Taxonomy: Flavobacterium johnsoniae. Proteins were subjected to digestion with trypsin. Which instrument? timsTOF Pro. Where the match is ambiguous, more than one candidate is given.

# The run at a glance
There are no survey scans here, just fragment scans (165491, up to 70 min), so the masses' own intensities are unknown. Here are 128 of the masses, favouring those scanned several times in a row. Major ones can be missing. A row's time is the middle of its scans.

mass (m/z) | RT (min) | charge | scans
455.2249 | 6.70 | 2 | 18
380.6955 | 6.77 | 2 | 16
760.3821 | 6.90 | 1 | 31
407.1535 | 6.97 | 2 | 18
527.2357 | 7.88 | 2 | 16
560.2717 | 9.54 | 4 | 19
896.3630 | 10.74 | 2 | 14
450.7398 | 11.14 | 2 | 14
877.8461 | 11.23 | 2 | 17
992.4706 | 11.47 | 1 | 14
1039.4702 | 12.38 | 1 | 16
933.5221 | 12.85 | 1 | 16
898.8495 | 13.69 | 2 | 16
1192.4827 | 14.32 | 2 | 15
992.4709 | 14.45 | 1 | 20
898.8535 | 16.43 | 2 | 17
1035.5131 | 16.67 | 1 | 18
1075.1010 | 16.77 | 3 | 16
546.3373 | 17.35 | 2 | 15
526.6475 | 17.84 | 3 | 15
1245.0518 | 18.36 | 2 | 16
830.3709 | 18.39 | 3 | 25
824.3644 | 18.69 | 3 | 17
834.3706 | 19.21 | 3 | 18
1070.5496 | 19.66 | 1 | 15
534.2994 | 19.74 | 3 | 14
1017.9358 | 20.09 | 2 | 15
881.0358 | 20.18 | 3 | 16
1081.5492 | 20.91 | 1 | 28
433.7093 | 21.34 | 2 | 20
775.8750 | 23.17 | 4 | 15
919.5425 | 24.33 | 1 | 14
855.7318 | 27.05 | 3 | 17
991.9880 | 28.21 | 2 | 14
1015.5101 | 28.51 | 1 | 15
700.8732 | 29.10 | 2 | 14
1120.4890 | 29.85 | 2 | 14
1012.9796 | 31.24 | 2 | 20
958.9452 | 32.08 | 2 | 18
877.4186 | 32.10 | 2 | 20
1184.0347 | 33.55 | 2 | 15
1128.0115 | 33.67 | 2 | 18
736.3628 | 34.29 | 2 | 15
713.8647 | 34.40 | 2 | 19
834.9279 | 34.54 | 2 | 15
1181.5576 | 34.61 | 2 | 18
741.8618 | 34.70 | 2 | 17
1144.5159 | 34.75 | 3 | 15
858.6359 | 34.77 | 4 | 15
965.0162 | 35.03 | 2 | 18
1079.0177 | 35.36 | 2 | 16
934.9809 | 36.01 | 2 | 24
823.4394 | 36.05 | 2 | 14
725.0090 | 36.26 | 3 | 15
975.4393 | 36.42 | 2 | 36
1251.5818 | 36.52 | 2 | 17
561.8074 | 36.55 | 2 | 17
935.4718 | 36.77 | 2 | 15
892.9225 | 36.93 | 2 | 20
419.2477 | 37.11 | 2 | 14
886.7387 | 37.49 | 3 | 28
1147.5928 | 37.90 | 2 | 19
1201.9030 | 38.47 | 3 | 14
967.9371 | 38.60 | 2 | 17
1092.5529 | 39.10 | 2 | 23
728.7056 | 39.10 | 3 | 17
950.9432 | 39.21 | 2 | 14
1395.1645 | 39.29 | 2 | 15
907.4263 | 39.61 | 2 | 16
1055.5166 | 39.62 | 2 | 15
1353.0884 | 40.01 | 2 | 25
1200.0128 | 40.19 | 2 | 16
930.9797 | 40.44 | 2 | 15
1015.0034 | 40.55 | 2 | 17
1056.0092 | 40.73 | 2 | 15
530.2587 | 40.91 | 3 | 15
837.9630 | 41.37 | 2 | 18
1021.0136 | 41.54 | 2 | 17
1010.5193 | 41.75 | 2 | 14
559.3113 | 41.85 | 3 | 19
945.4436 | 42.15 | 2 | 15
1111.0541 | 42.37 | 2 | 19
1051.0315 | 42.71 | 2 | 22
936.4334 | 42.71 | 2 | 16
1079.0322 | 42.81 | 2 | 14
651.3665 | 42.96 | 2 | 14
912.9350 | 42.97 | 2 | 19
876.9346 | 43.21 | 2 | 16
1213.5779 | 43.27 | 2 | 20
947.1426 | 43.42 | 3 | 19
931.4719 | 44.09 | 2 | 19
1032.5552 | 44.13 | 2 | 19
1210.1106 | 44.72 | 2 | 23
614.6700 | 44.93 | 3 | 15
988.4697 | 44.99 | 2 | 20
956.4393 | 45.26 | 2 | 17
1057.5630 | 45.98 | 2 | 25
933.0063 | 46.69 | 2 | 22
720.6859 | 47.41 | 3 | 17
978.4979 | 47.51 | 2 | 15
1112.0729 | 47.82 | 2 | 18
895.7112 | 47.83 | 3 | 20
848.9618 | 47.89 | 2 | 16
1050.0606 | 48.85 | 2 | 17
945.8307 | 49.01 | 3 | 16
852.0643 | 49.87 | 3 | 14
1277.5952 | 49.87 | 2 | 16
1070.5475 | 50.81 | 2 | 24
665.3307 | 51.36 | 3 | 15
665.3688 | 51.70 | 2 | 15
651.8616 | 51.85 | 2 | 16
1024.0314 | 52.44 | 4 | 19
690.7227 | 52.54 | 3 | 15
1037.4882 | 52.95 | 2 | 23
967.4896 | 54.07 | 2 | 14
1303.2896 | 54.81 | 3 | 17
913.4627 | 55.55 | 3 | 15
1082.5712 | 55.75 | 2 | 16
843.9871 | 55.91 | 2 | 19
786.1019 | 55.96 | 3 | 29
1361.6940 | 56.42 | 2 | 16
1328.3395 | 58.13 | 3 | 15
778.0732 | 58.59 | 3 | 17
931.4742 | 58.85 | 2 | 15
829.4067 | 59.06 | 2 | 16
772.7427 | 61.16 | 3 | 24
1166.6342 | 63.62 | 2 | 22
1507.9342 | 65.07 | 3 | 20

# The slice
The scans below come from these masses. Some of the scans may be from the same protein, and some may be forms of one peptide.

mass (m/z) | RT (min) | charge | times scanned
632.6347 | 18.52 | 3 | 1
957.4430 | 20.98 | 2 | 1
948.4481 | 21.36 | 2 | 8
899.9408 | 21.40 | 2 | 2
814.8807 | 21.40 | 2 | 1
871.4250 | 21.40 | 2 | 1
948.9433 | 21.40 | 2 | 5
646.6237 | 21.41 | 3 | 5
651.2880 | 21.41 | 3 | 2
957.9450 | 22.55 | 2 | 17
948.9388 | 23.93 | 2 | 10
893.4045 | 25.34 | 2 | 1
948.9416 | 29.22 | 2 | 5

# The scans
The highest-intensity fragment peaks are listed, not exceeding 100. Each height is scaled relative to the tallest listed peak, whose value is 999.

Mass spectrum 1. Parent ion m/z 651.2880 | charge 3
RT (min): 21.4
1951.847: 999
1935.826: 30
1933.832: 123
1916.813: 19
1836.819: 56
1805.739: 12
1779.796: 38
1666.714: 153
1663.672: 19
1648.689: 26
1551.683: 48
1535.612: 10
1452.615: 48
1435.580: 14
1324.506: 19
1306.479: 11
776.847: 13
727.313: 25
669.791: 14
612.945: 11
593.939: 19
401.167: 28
Proposed peptides: no peptide assigned

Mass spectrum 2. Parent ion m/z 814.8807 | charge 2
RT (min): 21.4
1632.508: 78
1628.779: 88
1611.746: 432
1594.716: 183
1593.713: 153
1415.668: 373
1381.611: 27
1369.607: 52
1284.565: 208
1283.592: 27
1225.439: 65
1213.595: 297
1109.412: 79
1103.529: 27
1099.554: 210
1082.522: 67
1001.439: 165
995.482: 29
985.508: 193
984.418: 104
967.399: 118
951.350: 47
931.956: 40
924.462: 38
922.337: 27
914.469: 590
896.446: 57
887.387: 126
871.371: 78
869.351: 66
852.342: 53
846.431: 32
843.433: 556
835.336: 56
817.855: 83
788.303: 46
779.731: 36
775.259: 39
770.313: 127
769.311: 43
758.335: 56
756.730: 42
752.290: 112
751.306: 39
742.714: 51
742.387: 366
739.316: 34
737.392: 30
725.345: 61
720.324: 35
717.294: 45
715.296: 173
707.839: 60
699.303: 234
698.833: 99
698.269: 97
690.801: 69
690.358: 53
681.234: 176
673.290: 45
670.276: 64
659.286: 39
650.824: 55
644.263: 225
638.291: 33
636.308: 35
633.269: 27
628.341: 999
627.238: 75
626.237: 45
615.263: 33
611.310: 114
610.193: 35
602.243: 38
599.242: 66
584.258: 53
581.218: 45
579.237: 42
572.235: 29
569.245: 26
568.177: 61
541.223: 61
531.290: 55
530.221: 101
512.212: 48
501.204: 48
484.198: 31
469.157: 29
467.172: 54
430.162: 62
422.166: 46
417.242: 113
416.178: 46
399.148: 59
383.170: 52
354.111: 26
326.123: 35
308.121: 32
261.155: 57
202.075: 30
Proposed peptides:
  DVNSNNAATNPNGVNK, probability 0.99
Identified fragments: y2 261.155, NPNG internal 383.170, b4-NH3 399.148, b4 416.178, y4 417.242, b5-H2O 512.212, b5 530.221, y5 531.290, y6-NH3 611.310, b6-NH3 627.238, y6 628.341, b6 644.263, y13²⁺ 650.824, b7-NH3 698.269, y14-H2O²⁺ 698.833, y14²⁺ 707.839, b7 715.296, y7 742.387, b8-NH3 769.311, y8 843.433, b9 887.387, y9 914.469, y10 985.508, b10 1001.439, y11-NH3 1082.522, y11 1099.554, y12 1213.595, y13-NH3 1283.592

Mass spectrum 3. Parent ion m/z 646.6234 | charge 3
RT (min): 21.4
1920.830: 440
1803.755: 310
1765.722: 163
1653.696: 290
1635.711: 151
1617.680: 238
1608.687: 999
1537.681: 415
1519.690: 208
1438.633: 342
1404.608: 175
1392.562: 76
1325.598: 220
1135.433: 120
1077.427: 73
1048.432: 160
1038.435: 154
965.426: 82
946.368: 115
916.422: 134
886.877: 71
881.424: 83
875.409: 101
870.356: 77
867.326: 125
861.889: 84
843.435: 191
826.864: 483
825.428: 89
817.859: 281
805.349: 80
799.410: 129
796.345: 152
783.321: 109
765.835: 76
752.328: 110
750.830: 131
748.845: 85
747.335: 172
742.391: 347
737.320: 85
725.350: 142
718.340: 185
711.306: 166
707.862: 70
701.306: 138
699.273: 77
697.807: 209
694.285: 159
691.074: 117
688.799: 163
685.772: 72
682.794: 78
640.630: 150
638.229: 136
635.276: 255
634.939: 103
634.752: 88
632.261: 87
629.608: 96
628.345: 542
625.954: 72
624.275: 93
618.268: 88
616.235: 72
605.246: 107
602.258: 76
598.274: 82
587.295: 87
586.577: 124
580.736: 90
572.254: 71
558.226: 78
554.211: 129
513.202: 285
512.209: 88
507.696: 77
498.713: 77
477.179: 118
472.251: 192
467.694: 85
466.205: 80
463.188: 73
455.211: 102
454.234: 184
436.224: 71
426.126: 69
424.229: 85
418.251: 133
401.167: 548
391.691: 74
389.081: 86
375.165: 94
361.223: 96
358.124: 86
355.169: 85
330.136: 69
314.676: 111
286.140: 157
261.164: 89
Proposed peptides: no peptide assigned

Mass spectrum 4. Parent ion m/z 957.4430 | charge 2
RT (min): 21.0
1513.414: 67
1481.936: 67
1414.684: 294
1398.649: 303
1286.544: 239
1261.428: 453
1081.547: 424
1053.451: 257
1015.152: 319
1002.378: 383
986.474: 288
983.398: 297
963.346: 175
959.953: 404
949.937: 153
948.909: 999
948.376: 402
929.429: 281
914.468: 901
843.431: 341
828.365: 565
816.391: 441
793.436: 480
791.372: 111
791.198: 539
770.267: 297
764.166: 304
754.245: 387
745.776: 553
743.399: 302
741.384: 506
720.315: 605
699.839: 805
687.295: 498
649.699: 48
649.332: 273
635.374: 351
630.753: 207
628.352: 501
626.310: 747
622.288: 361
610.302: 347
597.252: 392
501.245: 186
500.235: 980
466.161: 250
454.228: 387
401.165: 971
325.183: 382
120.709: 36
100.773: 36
Against scan 2, the neutral mass is about 285.12 Da heavier. The peaks in common include scan 2's y6, y8 and y9. Shifted by that mass: that scan's b10 to 1286.544 (b13 here).
Proposed peptides:
  DGLDVNSNNAATNPNGVNK, probability 0.90
Identified fragments: b4 401.165, b5 500.235, b6-NH3 597.252, y6 628.352, y8 843.431, y9 914.468, b10-NH3 983.398, b11-H2O 1053.451, y11-H2O 1081.547, b13 1286.544, y14 1414.684

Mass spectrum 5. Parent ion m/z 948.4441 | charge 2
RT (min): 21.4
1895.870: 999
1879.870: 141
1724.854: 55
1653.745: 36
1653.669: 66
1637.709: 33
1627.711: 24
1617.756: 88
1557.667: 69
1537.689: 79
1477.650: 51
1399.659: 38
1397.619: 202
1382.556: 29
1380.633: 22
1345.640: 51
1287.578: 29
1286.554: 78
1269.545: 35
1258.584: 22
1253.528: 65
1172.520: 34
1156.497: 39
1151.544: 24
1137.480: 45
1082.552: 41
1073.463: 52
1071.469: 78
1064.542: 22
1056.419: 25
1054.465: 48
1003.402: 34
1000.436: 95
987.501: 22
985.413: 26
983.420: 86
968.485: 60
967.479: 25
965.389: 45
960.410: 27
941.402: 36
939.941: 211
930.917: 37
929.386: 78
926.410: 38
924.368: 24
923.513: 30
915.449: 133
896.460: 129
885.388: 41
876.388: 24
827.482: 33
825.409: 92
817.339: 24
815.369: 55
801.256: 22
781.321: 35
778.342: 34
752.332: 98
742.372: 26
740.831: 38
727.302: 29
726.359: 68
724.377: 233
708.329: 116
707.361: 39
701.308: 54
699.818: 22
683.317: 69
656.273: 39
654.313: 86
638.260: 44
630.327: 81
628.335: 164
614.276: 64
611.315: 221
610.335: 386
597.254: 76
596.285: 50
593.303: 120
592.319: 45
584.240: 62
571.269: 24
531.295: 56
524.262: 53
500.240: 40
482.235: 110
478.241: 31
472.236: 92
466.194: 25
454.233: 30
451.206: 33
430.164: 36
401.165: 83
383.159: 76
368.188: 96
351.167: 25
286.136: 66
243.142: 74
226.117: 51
Proposed peptides: unidentified

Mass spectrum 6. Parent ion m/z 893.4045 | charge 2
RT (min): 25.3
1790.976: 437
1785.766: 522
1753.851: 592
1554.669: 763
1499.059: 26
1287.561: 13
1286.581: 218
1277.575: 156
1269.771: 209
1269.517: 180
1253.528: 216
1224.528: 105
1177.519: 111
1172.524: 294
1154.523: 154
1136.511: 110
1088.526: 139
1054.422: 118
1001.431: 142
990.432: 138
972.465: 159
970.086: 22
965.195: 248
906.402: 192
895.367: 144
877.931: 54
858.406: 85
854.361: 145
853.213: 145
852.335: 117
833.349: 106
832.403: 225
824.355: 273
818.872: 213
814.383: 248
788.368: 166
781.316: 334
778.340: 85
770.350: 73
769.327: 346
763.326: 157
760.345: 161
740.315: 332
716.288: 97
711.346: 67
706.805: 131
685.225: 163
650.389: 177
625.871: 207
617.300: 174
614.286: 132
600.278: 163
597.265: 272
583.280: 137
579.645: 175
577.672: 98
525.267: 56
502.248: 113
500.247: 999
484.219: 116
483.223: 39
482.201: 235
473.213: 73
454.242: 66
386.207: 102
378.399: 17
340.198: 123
Proposed peptides: unknown

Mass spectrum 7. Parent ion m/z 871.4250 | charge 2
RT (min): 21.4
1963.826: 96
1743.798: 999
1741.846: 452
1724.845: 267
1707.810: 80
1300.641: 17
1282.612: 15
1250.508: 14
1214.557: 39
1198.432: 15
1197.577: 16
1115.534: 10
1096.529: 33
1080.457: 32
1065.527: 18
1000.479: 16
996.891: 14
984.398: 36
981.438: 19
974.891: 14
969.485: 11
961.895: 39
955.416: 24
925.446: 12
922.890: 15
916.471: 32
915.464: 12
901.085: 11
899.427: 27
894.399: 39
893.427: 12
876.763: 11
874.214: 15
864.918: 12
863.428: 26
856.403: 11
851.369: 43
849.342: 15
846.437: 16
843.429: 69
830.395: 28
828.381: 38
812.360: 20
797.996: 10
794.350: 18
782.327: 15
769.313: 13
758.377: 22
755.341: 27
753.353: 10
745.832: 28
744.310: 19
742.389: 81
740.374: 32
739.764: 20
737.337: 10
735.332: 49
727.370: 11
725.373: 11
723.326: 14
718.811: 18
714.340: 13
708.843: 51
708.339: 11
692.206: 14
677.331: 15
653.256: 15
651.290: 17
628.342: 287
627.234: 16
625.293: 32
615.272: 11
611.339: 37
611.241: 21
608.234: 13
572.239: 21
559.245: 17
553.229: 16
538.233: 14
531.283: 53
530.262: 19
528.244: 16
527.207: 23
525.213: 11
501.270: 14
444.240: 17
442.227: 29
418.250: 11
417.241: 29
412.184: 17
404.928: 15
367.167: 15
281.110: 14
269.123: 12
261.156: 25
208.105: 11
Compared with scan 2, the neutral mass is about 113.09 Da heavier. Shared peaks include that scan's y2, y4, y5, y6, y7 and y8. Shifted by that mass: that scan's b7 to 828.381 (b8 here), b9 to 1000.479 (b10 here).
Proposed peptides:
  LDVNSNNAATNPNGVNK, probability 0.99
Identified fragments: y2 261.156, y4 417.241, b4 442.227, y5 531.283, b6-H2O 625.293, y6 628.342, y7 742.389, b8 828.381, y8 843.429, b9 899.427, b10 1000.479, y13-H2O 1282.612, y13 1300.641, precursor 1741.846

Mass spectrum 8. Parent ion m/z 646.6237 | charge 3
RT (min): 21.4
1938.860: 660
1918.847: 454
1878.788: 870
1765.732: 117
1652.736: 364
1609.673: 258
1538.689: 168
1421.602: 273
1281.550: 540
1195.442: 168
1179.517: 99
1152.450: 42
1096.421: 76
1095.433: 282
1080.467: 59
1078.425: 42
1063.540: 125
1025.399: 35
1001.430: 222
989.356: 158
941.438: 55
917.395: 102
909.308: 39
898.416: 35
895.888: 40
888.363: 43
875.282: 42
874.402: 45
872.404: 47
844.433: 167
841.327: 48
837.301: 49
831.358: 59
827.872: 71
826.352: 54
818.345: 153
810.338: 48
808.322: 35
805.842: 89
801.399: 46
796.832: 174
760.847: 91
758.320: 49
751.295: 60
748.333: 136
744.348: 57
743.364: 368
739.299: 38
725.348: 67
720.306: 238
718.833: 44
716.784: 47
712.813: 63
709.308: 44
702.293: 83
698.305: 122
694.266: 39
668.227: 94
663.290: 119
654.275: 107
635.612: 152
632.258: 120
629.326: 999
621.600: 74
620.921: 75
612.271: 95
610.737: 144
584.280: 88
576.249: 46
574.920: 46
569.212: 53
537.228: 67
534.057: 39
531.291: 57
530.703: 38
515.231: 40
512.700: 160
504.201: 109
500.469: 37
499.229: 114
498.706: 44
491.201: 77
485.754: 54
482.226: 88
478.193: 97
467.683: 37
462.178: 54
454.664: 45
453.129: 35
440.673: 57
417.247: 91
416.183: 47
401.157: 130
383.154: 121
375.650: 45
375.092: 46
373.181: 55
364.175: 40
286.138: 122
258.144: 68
Proposed peptides: unidentified

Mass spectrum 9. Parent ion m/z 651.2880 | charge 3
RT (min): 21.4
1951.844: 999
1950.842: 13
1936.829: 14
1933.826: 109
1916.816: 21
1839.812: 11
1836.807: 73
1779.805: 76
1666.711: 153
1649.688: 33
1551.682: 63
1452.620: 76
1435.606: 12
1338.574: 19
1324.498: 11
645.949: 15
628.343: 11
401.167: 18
Proposed peptides: unassigned

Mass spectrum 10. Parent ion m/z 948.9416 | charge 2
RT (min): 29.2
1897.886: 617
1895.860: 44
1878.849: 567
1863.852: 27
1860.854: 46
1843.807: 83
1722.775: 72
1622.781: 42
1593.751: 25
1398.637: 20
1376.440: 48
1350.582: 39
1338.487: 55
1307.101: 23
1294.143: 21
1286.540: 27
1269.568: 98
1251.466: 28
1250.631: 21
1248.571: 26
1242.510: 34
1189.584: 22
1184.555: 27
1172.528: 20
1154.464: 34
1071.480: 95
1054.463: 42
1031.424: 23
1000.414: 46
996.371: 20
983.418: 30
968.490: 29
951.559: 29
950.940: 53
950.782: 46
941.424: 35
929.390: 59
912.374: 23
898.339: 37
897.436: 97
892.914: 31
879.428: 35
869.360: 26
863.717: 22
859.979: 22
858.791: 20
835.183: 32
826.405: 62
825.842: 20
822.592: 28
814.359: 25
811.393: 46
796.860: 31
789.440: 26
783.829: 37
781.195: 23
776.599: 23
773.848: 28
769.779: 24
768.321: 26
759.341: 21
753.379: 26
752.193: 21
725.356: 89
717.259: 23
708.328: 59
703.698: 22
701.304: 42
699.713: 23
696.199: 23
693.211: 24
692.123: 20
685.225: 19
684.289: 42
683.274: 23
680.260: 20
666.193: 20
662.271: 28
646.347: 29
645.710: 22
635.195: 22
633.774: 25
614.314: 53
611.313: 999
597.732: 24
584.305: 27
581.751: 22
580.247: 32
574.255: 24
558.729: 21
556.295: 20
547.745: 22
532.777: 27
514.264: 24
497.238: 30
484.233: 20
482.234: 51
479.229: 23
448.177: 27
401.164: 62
Proposed peptides:
  DGLDVNSNNAATNPN[Ammonia-loss]GVNK, probability 0.15
  DGLDVNSNNAATNPNGVN[Ammonia-loss]K, probability 0.15
Identified fragments, taking the likeliest candidate: b4 401.164, b5-H2O 482.234, y5-NH3 497.238, y5 514.264, y6 611.313, b7-NH3 684.289, b7 701.304, y7-NH3 708.328, y7 725.356, y8 826.405, y9-H2O 879.428, y9 897.436, b9-NH3 912.374, b9 929.390, y10 968.490, b10-NH3 983.418, b10 1000.414, b11-NH3 1054.463, b11 1071.480, b12 1172.528, b13 1286.540, y16-H2O 1593.751

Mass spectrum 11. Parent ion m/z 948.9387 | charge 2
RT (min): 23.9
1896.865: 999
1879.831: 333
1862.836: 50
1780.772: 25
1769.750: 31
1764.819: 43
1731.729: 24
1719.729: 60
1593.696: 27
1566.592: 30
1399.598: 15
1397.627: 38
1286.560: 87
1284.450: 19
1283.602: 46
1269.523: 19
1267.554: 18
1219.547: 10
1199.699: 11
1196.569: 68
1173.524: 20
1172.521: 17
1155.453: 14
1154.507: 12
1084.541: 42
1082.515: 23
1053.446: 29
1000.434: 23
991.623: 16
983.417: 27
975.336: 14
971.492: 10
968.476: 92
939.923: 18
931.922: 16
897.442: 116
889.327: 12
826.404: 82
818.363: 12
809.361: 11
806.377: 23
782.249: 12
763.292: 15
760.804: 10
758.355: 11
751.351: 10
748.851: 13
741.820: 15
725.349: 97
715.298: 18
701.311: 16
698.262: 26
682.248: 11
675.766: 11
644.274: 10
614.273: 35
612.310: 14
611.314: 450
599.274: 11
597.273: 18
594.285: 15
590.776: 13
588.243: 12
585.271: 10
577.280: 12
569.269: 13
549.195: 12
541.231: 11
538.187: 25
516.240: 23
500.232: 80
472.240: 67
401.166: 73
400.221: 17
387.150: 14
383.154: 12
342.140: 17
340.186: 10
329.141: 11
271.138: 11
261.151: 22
Proposed peptides:
  DGLDVNSNNAATNPNGVN[Ammonia-loss]K, probability 0.45
  DGLDVNSNNAATNPN[Ammonia-loss]GVNK, probability 0.25
Identified fragments, taking the likeliest candidate: NGV internal 271.138, b4-H2O 383.154, y4 400.221, b4 401.166, a5 472.240, b5 500.232, y6-NH3 594.285, y6 611.314, b6 614.273, b7 701.311, y7 725.349, y15²⁺ 748.851, y16²⁺ 806.377, y8 826.404, y9 897.442, precursor-H2O²⁺ 939.923, y10 968.476, b10-NH3 983.417, b10 1000.434, b11-H2O 1053.446, y11 1082.515, b12-H2O 1154.507, b12 1172.521, b12 isotope 1173.524, y12 1196.569, b13-NH3 1269.523, y13 1283.602, b13 1286.560, y14 1397.627, y16-H2O 1593.696, y18-NH3 1764.819, precursor 1896.865

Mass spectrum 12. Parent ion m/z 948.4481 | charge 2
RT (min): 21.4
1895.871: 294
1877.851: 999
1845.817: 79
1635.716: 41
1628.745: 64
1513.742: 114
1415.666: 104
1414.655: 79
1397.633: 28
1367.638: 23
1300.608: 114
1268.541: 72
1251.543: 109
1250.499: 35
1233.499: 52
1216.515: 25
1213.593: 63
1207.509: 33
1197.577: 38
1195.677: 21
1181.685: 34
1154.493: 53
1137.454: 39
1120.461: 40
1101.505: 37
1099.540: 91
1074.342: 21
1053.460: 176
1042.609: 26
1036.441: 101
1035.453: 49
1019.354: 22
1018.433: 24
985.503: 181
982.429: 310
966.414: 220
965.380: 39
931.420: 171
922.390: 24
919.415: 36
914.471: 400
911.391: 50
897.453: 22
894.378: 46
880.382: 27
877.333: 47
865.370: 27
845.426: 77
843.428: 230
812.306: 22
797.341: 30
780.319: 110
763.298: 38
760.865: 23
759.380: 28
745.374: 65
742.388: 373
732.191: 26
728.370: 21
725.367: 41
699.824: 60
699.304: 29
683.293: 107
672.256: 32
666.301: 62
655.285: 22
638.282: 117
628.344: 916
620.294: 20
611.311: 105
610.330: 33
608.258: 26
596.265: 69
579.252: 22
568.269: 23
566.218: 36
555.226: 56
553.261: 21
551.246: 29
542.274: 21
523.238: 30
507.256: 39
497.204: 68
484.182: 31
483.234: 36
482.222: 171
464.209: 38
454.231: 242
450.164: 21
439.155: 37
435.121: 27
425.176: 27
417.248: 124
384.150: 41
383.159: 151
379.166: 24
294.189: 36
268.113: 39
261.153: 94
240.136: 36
Relative to scan 4, the neutral mass is about 17.99 Da lighter. The peaks in common include that scan's y6, y8, y9 and y14. Moved by the same mass: that scan's b13 to 1268.541.
Proposed peptides:
  D[Dehydrated]GLDVNSNNAATNPNGVNK, probability 0.70
  DGLD[Dehydrated]VNSNNAATNPNGVNK, probability 0.15
Identified fragments, taking the likeliest candidate: a3 240.136, y2 261.153, b4 383.159, y4 417.248, a5 454.231, b5-H2O 464.209, b5 482.222, a6 568.269, b6-NH3 579.252, b6 596.265, y6-NH3 611.311, y6 628.344, b7 683.293, y7-NH3 725.367, y7 742.388, b8-NH3 780.319, b8 797.341, y8 843.428, y9-NH3 897.453, b9 911.391, y9 914.471, b10-NH3 965.380, b10 982.429, y10 985.503, b11-H2O 1035.453, b11-NH3 1036.441, b11 1053.460, y11 1099.540, b12 1154.493, y12 1213.593, b13-NH3 1251.543, b13 1268.541, y13 1300.608, y14-NH3 1397.633, y14 1414.655, y14 isotope 1415.666, y15 1513.742, y16 1628.745, b17 1635.716, precursor 1895.871

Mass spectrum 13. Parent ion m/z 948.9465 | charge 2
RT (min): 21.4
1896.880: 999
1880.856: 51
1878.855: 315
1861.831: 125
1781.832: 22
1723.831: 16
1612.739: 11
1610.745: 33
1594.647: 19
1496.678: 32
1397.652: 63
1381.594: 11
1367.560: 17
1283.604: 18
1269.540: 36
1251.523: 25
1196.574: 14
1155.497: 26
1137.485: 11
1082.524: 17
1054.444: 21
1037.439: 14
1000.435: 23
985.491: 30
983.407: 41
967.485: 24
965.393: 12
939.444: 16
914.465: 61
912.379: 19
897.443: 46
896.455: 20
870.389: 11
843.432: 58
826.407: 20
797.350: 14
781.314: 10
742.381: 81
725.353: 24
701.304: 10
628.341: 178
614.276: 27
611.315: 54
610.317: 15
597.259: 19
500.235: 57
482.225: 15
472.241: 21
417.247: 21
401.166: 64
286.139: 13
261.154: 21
Relative to scan 4, this peptide measures about 16.99 Da lighter. Recurring here: scan 4's b4, b5, y6, y8 and y9. Moved by the same mass: scan 4's b13 to 1269.540.
Proposed peptides:
  DGLDVNSNN[Ammonia-loss]AATNPNGVNK, probability 0.65
  DGLDVNSN[Ammonia-loss]NAATNPNGVNK, probability 0.10
Identified fragments, taking the likeliest candidate: y2 261.154, b3 286.139, b4 401.166, y4 417.247, a5 472.241, b5-H2O 482.225, b5 500.235, b6-NH3 597.259, y6-NH3 611.315, b6 614.276, y6 628.341, b7 701.304, y7-NH3 725.353, y7 742.381, b8-H2O 797.350, y8-NH3 826.407, y8 843.432, y9-H2O 896.455, y9-NH3 897.443, b9 912.379, y9 914.465, b10-H2O 965.393, y10-H2O 967.485, b10 983.407, y10 985.491, b11 1054.444, y11 1082.524, b12-H2O 1137.485, b12 1155.497, y12 1196.574, b13-H2O 1251.523, b13 1269.540, y13 1283.604, y14 1397.652, y18 1781.832, precursor 1896.880

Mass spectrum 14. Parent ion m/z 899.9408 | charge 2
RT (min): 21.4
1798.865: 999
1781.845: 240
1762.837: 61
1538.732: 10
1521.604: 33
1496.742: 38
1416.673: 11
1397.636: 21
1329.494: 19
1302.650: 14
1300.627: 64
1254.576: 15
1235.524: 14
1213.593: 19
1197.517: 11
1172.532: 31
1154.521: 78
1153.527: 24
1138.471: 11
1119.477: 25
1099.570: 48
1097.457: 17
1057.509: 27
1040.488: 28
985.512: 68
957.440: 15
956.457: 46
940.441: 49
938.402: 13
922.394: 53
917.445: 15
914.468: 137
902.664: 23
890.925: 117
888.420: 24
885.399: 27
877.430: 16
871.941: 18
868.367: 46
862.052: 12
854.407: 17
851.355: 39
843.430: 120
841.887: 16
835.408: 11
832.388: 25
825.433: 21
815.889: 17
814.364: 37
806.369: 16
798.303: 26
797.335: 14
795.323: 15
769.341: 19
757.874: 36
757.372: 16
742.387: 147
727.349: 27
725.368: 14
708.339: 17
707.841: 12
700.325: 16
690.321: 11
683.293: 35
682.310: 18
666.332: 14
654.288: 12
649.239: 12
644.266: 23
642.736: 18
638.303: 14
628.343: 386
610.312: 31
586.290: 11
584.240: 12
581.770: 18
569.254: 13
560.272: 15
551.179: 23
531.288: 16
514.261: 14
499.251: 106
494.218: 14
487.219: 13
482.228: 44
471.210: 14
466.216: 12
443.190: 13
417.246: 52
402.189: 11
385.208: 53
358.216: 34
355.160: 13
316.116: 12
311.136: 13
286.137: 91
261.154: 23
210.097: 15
Against scan 7, this peptide measures about 57.03 Da heavier. The peaks in common include that scan's y2, y4, y5, y6, y7, y8 and y13. Shifted by that mass: scan 7's b4 to 499.251 (b5 here), b8 to 885.399 (b9 here), b9 to 956.457 (b10 here), b10 to 1057.509 (b11 here).
Proposed peptides:
  GLDVNSNNAATNPNGVNK, probability 0.99
Identified fragments: y2 261.154, b3 286.137, b4 385.208, y4 417.246, b5-NH3 482.228, b5 499.251, y5-NH3 514.261, y5 531.288, b6-NH3 569.254, b6 586.290, y6 628.343, b7-H2O 682.310, b7-NH3 683.293, b7 700.325, y14²⁺ 707.841, y14²⁺ isotope 708.339, y7-NH3 725.368, y7 742.387, y15²⁺ 757.372, b8-NH3 797.335, y16-NH3²⁺ 806.369, b8 814.364, y8-H2O 825.433, y8 843.430, b9-NH3 868.367, b9 885.399, precursor-H2O²⁺ 890.925, y9 914.468, b10 956.457, y10 985.512, b11 1057.509, y11 1099.570, b12-H2O 1153.527, b12-NH3 1154.521, y12 1213.593, y13 1300.627, y14-NH3 1397.636, b16 1538.732, precursor 1798.865

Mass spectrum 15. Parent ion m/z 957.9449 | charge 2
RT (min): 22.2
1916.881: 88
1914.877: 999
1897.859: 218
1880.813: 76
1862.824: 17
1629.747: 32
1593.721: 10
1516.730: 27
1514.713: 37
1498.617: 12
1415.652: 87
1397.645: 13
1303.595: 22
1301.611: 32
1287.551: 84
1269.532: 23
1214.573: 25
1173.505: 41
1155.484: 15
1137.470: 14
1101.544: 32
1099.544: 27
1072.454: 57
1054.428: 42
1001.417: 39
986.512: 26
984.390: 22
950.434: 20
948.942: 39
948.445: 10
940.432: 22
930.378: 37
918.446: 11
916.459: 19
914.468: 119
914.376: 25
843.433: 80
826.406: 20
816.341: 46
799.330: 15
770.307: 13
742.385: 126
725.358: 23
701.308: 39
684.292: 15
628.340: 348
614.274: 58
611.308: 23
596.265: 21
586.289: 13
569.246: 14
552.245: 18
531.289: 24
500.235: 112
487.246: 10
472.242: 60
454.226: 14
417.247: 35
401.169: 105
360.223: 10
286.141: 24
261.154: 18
Compared with scan 4, this peptide measures about 1.00 Da heavier. Shared peaks include that scan's b4, b5, y6, y8 and y9. Moved by the same mass: that scan's b13 to 1287.551.
Proposed peptides:
  DGLDVNSN[Deamidated]NAATNPNGVNK, probability 0.99
Identified fragments: y2 261.154, b3 286.141, y3 360.223, b4 401.169, y4 417.247, a5 472.242, b5 500.235, y5 531.289, b6-H2O 596.265, y6-NH3 611.308, b6 614.274, y6 628.340, b7-NH3 684.292, b7 701.308, y7-NH3 725.358, y7 742.385, b8 816.341, y8-NH3 826.406, y8 843.433, y9 914.468, b9 930.378, precursor-H2O²⁺ 948.942, b10-NH3 984.390, b10 1001.417, b11-H2O 1054.428, b11 1072.454, y11 1099.544, b12-H2O 1155.484, b12 1173.505, y12 1214.573, b13-H2O 1269.532, b13 1287.551, y13 1301.611, y14-H2O 1397.645, y14 1415.652, b15 1498.617, y15 1514.713, y16 1629.747, precursor 1914.877

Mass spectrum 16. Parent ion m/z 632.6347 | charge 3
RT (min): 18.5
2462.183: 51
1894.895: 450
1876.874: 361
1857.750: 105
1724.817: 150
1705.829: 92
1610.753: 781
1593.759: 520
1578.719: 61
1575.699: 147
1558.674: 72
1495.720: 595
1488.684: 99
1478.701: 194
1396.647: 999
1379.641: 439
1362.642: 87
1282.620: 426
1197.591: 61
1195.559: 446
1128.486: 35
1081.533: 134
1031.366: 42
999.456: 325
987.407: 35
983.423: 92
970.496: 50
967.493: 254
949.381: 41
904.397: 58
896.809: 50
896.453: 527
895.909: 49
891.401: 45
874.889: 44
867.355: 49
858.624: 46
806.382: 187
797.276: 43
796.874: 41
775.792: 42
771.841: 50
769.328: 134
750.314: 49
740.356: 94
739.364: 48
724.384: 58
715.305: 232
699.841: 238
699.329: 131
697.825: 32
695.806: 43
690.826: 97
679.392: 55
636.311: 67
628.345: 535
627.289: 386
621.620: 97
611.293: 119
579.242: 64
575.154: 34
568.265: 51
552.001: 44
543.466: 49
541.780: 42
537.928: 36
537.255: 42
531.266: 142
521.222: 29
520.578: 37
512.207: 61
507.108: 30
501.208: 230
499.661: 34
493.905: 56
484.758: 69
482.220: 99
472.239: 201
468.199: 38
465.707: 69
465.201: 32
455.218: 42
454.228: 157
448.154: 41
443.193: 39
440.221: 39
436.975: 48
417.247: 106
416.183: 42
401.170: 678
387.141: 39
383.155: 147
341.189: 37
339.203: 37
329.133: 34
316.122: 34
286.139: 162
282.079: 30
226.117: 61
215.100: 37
Compared with scan 15, this peptide measures about 18.99 Da lighter. The peaks in common include that scan's b3, b4, y4 and y6. Moved by the same mass: scan 15's y12 to 1195.559, y13 to 1282.620, y14 to 1396.647, y15 to 1495.720, y16 to 1610.753.
Proposed peptides:
  DGLDVNSNNAAT[Dehydrated]NPNGVNK, probability 0.80
Identified fragments: DV internal 215.100, AAT[Dehydrated] internal 226.117, b3 286.139, NSN internal 316.122, b4-H2O 383.155, b4 401.170, y4 417.247, y9-NH3²⁺ 440.221, b5-H2O 482.220, y6 628.345, y15-H2O²⁺ 739.364, y16-H2O²⁺ 796.874, y9 896.453, y10 967.493, b10-NH3 983.423, y11 1081.533, y12 1195.559, y13 1282.620, y14-NH3 1379.641, y14 1396.647, y15-NH3 1478.701, y15 1495.720, y16 1610.753, y17-H2O 1705.829

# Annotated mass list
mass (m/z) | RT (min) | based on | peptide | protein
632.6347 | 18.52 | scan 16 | DGLDVNSNNAAT[Dehydrated]NPNGVNK (uncertain) | Outer membrane protein beta-barrel domain-containing protein (A5FKD0), if the peptide is right
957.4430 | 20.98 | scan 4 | DGLDVNSNNAATNPNGVNK | Outer membrane protein beta-barrel domain-containing protein (A5FKD0)
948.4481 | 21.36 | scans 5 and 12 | D[Dehydrated]GLDVNSNNAATNPNGVNK (site uncertain) | Outer membrane protein beta-barrel domain-containing protein (A5FKD0)
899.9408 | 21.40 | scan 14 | GLDVNSNNAATNPNGVNK | Outer membrane protein beta-barrel domain-containing protein (A5FKD0)
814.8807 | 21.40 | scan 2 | DVNSNNAATNPNGVNK | Outer membrane protein beta-barrel domain-containing protein (A5FKD0)
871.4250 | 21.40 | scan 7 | LDVNSNNAATNPNGVNK | Outer membrane protein beta-barrel domain-containing protein (A5FKD0)
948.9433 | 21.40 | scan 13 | DGLDVNSNN[Ammonia-loss]AATNPNGVNK (uncertain) | Outer membrane protein beta-barrel domain-containing protein (A5FKD0), if the peptide is right
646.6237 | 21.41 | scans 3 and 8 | not assigned | -
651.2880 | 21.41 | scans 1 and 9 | not assigned | -
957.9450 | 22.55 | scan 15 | DGLDVNSN[Deamidated]NAATNPNGVNK | Outer membrane protein beta-barrel domain-containing protein (A5FKD0)
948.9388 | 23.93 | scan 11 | DGLDVNSNNAATNPNGVN[Ammonia-loss]K (only a guess) | Outer membrane protein beta-barrel domain-containing protein (A5FKD0), if the peptide is right
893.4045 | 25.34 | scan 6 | not assigned | -
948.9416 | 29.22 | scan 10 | DGLDVNSNNAATNPN[Ammonia-loss]GVNK (only a guess) | Outer membrane protein beta-barrel domain-containing protein (A5FKD0), if the peptide is right

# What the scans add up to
- Scans 2, 4, 7, 12, 14 and 15: 4 peptides of Outer membrane protein beta-barrel domain-containing protein (Fjoh_1311, A5FKD0). These scans cover residues 264-282 of its 308 residues. Scans 10, 11, 13 and 16 may belong here too.